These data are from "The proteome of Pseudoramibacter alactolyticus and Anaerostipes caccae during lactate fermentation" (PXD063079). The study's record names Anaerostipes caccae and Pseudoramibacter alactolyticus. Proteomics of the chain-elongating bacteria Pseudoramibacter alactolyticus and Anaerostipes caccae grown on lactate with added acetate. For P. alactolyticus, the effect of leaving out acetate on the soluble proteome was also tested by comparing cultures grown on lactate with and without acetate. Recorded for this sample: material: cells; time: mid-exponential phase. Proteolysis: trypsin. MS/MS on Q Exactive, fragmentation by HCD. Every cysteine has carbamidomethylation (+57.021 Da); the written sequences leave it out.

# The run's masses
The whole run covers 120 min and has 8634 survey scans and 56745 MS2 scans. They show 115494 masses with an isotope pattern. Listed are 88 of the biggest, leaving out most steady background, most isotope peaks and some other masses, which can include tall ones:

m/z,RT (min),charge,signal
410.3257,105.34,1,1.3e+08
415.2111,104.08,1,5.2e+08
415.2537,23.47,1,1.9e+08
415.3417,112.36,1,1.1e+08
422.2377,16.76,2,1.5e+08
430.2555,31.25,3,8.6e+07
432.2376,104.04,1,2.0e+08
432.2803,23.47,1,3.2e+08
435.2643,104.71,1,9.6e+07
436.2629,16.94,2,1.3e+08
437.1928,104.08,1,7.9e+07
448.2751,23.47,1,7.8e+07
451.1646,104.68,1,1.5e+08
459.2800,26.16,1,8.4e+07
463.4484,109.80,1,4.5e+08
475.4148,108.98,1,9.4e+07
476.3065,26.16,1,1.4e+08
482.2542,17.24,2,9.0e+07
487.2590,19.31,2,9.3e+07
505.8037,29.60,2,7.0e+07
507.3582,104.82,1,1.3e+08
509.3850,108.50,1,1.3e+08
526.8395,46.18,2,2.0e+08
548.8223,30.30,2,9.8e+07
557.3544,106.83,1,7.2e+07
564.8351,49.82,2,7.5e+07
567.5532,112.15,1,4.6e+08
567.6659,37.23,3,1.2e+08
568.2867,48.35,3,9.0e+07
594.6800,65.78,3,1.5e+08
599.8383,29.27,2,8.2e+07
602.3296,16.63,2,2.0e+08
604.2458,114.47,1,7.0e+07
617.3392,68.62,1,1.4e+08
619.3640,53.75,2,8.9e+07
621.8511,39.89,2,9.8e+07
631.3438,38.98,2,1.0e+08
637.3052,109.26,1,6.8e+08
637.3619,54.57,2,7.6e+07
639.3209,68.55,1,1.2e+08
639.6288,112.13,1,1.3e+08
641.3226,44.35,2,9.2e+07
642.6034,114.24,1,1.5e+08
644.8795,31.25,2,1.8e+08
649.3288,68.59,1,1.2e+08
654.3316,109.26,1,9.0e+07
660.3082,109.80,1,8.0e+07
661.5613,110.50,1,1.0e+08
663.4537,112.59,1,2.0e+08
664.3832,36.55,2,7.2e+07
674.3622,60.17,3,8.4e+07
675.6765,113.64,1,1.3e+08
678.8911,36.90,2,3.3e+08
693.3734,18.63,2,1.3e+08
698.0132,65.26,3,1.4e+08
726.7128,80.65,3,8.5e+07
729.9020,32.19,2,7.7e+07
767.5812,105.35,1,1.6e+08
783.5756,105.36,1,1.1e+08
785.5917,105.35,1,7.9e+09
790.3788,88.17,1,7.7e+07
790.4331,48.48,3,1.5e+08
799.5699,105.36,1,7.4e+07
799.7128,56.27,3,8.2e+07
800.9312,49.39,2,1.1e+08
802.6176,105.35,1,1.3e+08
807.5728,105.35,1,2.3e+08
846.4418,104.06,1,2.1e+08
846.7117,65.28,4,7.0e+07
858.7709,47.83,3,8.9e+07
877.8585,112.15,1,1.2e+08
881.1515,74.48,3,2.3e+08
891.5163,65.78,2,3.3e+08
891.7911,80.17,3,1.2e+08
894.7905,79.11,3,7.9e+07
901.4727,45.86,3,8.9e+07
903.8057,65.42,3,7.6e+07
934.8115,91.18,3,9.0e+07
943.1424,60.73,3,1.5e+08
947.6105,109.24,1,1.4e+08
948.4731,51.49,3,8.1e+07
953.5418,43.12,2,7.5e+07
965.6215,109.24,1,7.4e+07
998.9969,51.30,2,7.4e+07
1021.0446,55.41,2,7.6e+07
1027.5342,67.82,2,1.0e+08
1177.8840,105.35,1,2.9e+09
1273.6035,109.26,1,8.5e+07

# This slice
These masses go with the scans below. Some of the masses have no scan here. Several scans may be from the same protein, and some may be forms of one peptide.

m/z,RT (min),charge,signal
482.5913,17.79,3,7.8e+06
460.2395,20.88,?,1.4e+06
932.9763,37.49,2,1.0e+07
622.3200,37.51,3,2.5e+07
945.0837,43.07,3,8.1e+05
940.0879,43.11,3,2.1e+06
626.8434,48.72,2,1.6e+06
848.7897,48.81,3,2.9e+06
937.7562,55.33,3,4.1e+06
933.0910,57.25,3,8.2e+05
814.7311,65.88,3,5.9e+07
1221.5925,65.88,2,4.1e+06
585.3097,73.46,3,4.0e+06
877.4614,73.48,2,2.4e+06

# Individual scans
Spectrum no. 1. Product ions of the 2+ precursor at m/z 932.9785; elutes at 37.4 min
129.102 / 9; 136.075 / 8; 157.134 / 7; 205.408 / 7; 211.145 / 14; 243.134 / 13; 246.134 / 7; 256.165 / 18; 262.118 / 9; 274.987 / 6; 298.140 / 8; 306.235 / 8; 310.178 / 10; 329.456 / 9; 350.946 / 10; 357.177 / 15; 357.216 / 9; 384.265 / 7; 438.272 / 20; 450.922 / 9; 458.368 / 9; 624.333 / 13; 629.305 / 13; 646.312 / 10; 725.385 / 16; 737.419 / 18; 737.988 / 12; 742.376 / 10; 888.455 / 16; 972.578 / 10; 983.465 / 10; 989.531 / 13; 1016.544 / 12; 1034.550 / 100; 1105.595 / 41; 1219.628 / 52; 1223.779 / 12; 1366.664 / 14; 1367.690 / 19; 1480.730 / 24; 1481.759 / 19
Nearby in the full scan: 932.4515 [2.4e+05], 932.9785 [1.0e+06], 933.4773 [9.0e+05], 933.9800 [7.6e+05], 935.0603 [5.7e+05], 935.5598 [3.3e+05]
Likeliest peptide: AALENFNAPAELADKYK (confidence 0.99)
Assignments: 1034.550 (y9), 1219.628 (y11), 1105.595 (y10), 1480.730 (y13), 438.272 (y3), 737.419 (y6), 256.165 (b3), 888.455 (y16-H2O++), 357.177 (internal LEN), 243.134 (internal LE), 624.333 (y5), 1016.544 (y9-H2O), 646.312 (b6), 310.178 (y2), 262.118 (internal NF), 129.102 (y1-H2O), 136.075 (imm Y), 298.140 (internal PAE)

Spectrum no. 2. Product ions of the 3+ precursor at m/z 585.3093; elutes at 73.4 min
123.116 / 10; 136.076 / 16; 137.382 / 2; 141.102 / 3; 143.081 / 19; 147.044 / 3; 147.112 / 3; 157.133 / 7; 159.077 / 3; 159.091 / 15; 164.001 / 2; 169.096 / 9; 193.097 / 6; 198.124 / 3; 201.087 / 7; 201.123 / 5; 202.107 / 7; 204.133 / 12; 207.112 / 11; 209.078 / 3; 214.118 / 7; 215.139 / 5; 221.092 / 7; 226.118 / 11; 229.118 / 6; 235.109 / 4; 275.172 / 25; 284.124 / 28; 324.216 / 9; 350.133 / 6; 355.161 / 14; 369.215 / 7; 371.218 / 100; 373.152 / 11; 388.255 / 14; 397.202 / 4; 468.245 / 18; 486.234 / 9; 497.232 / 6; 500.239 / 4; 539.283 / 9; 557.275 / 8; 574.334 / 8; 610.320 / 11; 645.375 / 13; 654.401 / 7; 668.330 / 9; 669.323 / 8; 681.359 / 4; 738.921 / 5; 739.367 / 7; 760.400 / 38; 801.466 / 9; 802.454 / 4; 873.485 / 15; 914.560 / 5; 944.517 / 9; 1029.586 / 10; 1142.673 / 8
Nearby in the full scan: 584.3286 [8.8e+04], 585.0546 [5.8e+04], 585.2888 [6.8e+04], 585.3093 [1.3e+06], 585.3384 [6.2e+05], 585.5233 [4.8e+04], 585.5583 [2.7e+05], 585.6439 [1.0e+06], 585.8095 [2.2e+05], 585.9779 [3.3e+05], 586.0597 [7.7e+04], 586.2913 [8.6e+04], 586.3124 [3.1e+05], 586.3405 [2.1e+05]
Likeliest peptide: AAAPADLAEAIDAWIAGK (confidence 0.99)
Assignments: 760.400 (y7), 284.124 (internal PAD), 275.172 (y3), 143.081 (b2), 468.245 (internal PADLA), 873.485 (y8), 159.091 (imm W), 388.255 (y4), 355.161 (internal APAD), 645.375 (y6), 204.133 (y2), 373.152 (internal DAW), 610.320 (b7), 486.234 (internal IDAW), 944.517 (y9), 574.334 (y5), 214.118 (b3), 497.232 (b6), 681.359 (b8), 147.112 (y1)

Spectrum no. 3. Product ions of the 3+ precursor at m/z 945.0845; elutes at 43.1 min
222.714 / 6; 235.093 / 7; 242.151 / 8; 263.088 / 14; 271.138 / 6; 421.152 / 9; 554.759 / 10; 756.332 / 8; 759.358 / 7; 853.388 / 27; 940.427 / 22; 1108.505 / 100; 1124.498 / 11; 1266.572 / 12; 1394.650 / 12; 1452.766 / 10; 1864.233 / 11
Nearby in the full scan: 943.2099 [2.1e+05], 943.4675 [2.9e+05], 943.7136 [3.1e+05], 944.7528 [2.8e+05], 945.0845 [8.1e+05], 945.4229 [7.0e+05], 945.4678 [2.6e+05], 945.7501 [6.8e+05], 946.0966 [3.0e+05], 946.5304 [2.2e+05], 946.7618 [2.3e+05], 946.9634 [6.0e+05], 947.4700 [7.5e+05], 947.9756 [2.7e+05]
Likeliest peptide: MM[Oxidation]IANATGCSSIWGASAPASPYCTNAK (confidence 0.30); else M[Oxidation]MIANATGCSSIWGASAPASPYCTNAK (confidence 0.25)
Assignments (top candidate): 1108.505 (y10), 853.388 (y7), 940.427 (y8), 1394.650 (y14), 1266.572 (y12), 554.759 (y10++), 421.152 (internal PYC), 756.332 (y6)

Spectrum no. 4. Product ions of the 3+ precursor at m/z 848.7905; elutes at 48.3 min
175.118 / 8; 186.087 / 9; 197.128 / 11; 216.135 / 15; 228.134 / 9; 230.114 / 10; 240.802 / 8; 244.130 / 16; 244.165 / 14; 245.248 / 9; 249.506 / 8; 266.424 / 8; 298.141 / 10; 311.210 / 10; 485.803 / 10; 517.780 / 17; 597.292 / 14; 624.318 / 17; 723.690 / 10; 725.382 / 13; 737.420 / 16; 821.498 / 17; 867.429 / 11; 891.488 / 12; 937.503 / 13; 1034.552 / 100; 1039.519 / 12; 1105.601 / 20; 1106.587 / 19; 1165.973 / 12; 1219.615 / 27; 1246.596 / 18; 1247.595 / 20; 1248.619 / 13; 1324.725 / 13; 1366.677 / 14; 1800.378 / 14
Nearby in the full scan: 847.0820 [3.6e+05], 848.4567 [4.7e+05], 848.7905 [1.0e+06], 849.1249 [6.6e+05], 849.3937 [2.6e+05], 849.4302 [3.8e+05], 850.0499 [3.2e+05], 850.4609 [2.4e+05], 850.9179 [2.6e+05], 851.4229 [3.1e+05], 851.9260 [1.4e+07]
Likeliest peptide: AATPPLKAALENFNAPAELADKYK via the M+1 peak (confidence 0.90)
Assignments: 1034.552 (y9), 1219.615 (y11), 1105.601 (y10), 821.498 (b9), 517.780 (y9++), 737.420 (y6), 244.130 (b3), 216.135 (a3), 597.292 (internal PAELAD), 1324.725 (b13), 937.503 (y8), 298.141 (internal PAE), 186.087 (internal NA)

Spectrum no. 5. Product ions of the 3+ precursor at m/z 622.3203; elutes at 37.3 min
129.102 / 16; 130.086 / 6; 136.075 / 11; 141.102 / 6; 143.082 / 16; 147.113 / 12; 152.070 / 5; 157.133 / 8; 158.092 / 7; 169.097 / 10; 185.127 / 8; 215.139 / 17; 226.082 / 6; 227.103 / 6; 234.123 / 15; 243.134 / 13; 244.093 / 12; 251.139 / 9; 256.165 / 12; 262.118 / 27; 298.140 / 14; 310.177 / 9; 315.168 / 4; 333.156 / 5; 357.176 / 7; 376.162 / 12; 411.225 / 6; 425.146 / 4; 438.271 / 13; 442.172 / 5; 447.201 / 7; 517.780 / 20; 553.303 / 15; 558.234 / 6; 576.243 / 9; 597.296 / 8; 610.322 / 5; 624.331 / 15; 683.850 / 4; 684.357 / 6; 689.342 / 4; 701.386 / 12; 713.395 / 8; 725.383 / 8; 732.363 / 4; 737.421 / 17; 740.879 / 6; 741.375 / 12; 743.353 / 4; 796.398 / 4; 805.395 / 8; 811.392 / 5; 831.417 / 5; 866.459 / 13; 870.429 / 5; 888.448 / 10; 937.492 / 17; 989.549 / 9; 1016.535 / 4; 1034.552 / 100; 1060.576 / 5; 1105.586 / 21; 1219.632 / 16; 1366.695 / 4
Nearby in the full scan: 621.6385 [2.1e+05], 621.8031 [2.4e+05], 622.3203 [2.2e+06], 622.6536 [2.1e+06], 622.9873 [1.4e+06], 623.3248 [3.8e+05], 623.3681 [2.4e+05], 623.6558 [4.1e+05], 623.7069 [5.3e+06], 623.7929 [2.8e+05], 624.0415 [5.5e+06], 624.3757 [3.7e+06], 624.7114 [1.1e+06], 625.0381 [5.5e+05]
Same neutral mass as scan 1, at another charge and at about the same time. Shared peaks include scan 1's b3, y2, y3, y5, y6, y9, y10 and y11.
Likeliest peptide: AALENFNAPAELADKYK (confidence 0.99)
Assignments: 1034.552 (y9), 262.118 (internal NF), 1105.586 (y10), 517.780 (y9++), 737.421 (y6), 937.492 (y8), 215.139 (internal LE-CO), 1219.632 (y11), 129.102 (y1-H2O), 143.082 (b2), 624.331 (y5), 234.123 (internal NF-CO), 553.303 (y4), 298.140 (internal PAE), 243.134 (internal LE), 438.271 (y3), 866.459 (y7), 256.165 (b3), 244.093 (internal EN), 376.162 (internal NFN), 147.113 (y1), 136.075 (imm Y), 888.448 (y16-H2O++), 169.097 (internal AP), 310.177 (y2), 157.133 (internal AL-CO), 805.395 (y14++), 185.127 (internal AL), 357.176 (internal LEN), 447.201 (internal NFNA), 130.086 (y1-NH3), 226.082 (internal EN-H2O), 411.225 (internal PAEL), 740.879 (y13++), 141.102 (internal AP-CO), 684.357 (y12++ iso1), 610.322 (y11++), 333.156 (internal FNA), 1016.535 (y9-H2O), 683.850 (y12++), 1366.695 (y12), 796.398 (y14-H2O++), 315.168 (internal ADK), 732.363 (y13-NH3++)

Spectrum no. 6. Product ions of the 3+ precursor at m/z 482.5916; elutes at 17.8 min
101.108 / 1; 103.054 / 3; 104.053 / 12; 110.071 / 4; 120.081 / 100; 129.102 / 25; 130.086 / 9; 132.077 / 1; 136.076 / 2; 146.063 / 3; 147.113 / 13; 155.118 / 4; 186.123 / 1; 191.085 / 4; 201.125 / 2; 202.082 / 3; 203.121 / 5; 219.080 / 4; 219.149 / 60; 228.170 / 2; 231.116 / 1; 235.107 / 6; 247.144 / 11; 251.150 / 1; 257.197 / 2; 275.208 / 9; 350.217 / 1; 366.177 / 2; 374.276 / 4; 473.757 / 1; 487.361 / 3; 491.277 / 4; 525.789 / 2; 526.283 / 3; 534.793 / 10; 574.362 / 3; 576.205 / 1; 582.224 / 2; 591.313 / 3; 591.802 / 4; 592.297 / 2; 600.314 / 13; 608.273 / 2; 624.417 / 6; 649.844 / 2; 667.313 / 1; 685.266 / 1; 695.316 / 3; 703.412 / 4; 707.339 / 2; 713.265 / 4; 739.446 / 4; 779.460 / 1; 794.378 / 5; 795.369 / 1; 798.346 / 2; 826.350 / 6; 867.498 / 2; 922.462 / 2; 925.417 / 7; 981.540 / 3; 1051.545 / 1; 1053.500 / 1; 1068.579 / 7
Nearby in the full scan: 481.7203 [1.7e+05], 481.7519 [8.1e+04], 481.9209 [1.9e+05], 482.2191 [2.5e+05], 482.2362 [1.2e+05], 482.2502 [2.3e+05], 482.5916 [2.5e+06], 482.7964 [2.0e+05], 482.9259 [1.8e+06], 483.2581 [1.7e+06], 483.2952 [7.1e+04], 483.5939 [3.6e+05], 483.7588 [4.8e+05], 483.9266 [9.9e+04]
Likeliest peptide: FVMSNQDHLVKK (confidence 0.99)
Assignments: 120.081 (imm F), 219.149 (a2), 129.102 (y1-H2O), 600.314 (y10++), 147.113 (y1), 104.053 (imm M), 247.144 (b2), 534.793 (y9++), 275.208 (y2), 130.086 (y1-NH3), 1068.579 (y9), 624.417 (y5), 203.121 (internal VM-CO), 191.085 (internal MS-CO), 374.276 (y3), 739.446 (y6), 491.277 (y8++), 110.071 (imm H), 591.802 (y10-NH3++), 219.080 (internal MS), 981.540 (y8), 487.361 (y4), 202.082 (internal SN), 526.283 (y9-NH3++), 591.313 (y10-H2O++), 867.498 (y7), 649.844 (y11++), 257.197 (y2-H2O), 525.789 (y9-H2O++), 366.177 (internal DHL), 228.170 (internal VK), 1051.545 (y9-NH3), 350.217 (internal HLV), 231.116 (internal VM), 251.150 (internal HL), 101.108 (imm K)

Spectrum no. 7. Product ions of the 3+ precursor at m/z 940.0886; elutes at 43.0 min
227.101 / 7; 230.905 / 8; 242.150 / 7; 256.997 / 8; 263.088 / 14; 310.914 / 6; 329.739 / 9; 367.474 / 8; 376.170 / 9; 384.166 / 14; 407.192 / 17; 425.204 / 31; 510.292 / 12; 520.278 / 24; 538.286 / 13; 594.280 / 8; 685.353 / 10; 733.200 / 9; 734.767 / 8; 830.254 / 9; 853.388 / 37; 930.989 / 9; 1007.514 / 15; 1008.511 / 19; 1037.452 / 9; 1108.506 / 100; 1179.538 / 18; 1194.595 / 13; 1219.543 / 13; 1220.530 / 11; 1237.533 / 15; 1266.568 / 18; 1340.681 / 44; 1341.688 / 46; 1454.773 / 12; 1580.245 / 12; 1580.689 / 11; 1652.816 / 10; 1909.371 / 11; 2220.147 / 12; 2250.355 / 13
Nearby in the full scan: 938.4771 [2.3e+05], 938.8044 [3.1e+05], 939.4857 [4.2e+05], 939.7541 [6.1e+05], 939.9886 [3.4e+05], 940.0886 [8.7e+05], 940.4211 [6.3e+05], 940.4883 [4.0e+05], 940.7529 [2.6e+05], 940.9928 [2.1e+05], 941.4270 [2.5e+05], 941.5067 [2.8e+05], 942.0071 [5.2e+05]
Likeliest peptide: MMIANATGCSSIWGASAPASPYCTNAK via the M+1 peak (confidence 0.90)
Assignments: 1108.506 (y10), 853.388 (y7), 1179.538 (y11), 1266.568 (y12), 1237.533 (b12), 263.088 (b2), 1580.689 (y15), 376.170 (b3)

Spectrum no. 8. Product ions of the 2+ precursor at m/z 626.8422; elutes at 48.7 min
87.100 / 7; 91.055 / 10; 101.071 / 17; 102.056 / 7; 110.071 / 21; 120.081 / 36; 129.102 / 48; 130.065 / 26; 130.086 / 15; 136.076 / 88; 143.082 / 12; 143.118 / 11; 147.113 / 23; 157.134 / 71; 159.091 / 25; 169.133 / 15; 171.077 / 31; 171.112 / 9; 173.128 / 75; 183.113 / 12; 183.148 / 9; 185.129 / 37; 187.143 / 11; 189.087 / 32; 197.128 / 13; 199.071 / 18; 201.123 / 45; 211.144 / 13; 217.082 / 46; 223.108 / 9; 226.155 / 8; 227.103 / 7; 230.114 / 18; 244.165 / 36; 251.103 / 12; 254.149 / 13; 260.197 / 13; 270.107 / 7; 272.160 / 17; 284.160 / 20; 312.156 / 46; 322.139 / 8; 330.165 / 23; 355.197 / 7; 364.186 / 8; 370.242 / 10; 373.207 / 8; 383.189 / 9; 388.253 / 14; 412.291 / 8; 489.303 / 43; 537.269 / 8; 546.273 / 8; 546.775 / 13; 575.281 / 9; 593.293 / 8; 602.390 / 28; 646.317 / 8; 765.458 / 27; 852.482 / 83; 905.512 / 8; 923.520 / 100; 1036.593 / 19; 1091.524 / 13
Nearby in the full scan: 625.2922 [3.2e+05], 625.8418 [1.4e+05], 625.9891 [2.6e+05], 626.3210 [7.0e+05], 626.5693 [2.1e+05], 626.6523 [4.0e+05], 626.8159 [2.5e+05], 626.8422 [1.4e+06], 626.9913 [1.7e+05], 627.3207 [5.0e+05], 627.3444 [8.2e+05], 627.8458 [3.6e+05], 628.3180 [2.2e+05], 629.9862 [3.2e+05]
Likeliest peptide: N[Deamidated]TIASYLTQIK (confidence 0.98)
Assignments: 923.520 (y8), 136.076 (imm Y), 852.482 (y7), 157.134 (internal IA-CO), 129.102 (y1-H2O), 312.156 (b3-H2O), 217.082 (b2), 489.303 (y4), 185.129 (internal IA), 189.087 (a2), 602.390 (y5), 147.113 (y1), 330.165 (b3), 1036.593 (y9), 199.071 (b2-H2O), 230.114 (internal TQ), 101.071 (imm Q), 272.160 (internal IAS), 130.086 (y1-NH3), 388.253 (y3), 254.149 (internal IAS-H2O), 260.197 (y2), 251.103 (internal SY), 370.242 (y3-H2O), 383.189 (b4-H2O), 223.108 (internal SY-CO), 373.207 (internal TIAS), 905.512 (y8-H2O), 322.139 (internal ASY), 364.186 (internal SYL)

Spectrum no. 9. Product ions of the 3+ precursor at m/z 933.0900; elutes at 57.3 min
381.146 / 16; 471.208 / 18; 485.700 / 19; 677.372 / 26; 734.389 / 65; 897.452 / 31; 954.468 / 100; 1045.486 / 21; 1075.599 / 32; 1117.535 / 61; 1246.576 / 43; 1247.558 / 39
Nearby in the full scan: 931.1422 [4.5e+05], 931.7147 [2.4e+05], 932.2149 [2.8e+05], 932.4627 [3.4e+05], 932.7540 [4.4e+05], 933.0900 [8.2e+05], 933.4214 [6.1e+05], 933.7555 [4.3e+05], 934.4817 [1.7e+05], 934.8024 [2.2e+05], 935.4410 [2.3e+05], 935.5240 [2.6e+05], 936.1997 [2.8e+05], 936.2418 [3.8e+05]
Likeliest peptide: GQGPTFAN[Deamidated]SLFEDNAEYGYGMLQGTK via the M+1 peak (confidence 0.25); else GQGPTFANSLFEDN[Deamidated]AEYGYGMLQGTK via the M+1 peak (confidence 0.20); else GQGPTFANSLFEDNAEYGYGMLQGTK via the M+2 peak (confidence 0.10); else GQ[Deamidated]GPTFANSLFEDNAEYGYGMLQGTK via the M+1 peak (confidence 0.05)
Assignments (top candidate): 954.468 (y9), 734.389 (y7), 1117.535 (y10), 1246.576 (y11), 897.452 (y8), 677.372 (y6)

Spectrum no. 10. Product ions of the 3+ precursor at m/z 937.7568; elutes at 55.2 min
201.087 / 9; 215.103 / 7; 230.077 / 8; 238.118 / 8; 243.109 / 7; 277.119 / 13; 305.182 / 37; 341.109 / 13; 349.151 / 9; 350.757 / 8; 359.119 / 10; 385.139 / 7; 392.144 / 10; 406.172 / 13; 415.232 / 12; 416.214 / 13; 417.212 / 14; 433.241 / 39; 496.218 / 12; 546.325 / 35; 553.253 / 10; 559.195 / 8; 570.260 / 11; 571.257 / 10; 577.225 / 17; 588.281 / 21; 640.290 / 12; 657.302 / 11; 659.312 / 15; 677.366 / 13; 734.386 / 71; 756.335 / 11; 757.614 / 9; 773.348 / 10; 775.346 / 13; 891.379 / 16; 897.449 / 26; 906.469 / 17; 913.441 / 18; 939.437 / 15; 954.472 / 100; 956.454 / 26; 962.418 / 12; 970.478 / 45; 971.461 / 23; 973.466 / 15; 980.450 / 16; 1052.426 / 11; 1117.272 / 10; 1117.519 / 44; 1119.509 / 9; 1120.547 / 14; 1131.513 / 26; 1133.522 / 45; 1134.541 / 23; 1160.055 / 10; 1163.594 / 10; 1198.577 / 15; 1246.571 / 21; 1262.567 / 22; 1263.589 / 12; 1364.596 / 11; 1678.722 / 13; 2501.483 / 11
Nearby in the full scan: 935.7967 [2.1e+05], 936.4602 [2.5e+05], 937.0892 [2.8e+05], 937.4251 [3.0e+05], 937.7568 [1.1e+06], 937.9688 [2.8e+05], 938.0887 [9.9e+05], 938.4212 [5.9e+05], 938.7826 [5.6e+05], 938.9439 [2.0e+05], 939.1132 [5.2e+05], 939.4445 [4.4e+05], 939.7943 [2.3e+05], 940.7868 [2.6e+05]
Likeliest peptide: GQGPTFANSLFEDNAEYGYGM[Oxidation]LQGTK (confidence 0.99)
Assignments: 1133.522 (y10), 970.478 (y9), 433.241 (y4), 305.182 (y3), 546.325 (y5), 956.454 (b10-NH3), 1262.567 (y11), 588.281 (b6), 913.441 (y8), 906.469 (y9-CH4SO), 659.312 (b7), 973.466 (b10), 1198.577 (y11-CH4SO), 1120.547 (b11), 417.212 (internal PTFA), 416.214 (y4-NH3), 1678.722 (b16), 341.109 (internal EDN-H2O), 415.232 (y4-H2O), 756.335 (b8-NH3), 570.260 (b6-H2O), 1364.596 (b13), 392.144 (internal FED), 773.348 (b8), 571.257 (b6-NH3), 359.119 (internal EDN), 243.109 (b3)

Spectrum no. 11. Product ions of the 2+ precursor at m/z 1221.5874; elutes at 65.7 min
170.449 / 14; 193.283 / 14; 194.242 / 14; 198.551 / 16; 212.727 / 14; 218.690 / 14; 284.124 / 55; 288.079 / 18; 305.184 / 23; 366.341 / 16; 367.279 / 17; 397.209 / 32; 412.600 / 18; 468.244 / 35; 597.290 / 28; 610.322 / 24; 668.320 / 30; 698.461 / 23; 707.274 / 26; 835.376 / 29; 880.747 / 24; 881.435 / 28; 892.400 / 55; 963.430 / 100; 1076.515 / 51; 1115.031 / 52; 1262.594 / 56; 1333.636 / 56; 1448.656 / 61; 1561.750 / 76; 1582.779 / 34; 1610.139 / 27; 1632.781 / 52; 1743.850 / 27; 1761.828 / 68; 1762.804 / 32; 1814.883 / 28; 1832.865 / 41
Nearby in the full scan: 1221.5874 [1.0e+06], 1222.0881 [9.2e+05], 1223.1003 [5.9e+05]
Relative to scan 2, this peptide measures about 688.25 Da heavier. Shared peaks include scan 2's b7. Shifted by that mass: that scan's y1 to 835.376 (y8 here), y2 to 892.400 (y9 here), y3 to 963.430 (y10 here), y4 to 1076.515 (y11 here), y5 to 1262.594 (y12 here).
Likeliest peptide: AAAPADLAEAIDAWIAGKDDGDASK (confidence 0.90)
Assignments: 963.430 (y10), 1561.750 (y15), 1761.828 (y17), 1448.656 (y14), 1333.636 (y13), 1262.594 (y12), 892.400 (y9), 284.124 (internal PAD), 1115.031 (y22++), 1632.781 (y16), 1076.515 (y11), 1832.865 (y18), 468.244 (internal PADLA), 397.209 (internal PADL), 835.376 (y8), 881.435 (b10), 1814.883 (y18-H2O), 597.290 (internal PADLAE), 707.274 (y7), 610.322 (b7), 305.184 (y3)

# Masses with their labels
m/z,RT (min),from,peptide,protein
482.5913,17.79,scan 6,FVMSNQDHLVKK,nifJ
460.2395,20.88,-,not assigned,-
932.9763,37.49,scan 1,AALENFNAPAELADKYK,nifJ
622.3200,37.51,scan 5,AALENFNAPAELADKYK,nifJ
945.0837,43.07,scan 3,MM[Oxidation]IANATGCSSIWGASAPASPYCTNAK (only a guess),"nifJ, if the peptide is right"
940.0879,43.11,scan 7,MMIANATGCSSIWGASAPASPYCTNAK via the M+1 peak,nifJ
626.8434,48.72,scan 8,N[Deamidated]TIASYLTQIK,nifJ
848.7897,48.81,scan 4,AATPPLKAALENFNAPAELADKYK via the M+1 peak,nifJ
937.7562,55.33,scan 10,GQGPTFANSLFEDNAEYGYGM[Oxidation]LQGTK,nifJ
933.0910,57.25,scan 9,GQGPTFAN[Deamidated]SLFEDNAEYGYGMLQGTK via the M+1 peak (only a guess),"nifJ, if the peptide is right"
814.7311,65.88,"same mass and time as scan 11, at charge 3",AAAPADLAEAIDAWIAGKDDGDASK,nifJ
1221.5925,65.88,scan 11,AAAPADLAEAIDAWIAGKDDGDASK,nifJ
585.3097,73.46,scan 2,AAAPADLAEAIDAWIAGK,nifJ
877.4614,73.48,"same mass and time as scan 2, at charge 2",AAAPADLAEAIDAWIAGK,nifJ

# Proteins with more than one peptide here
- Scans 1, 2, 4, 5, 6, 7, 8, 10 and 11: 8 peptides of Pyruvate:ferredoxin oxidoreductase (nifJ, E6MEU9). These scans cover residues 838-890 and 894-965 of its 1175 residues. Scans 3 and 9 may belong here too.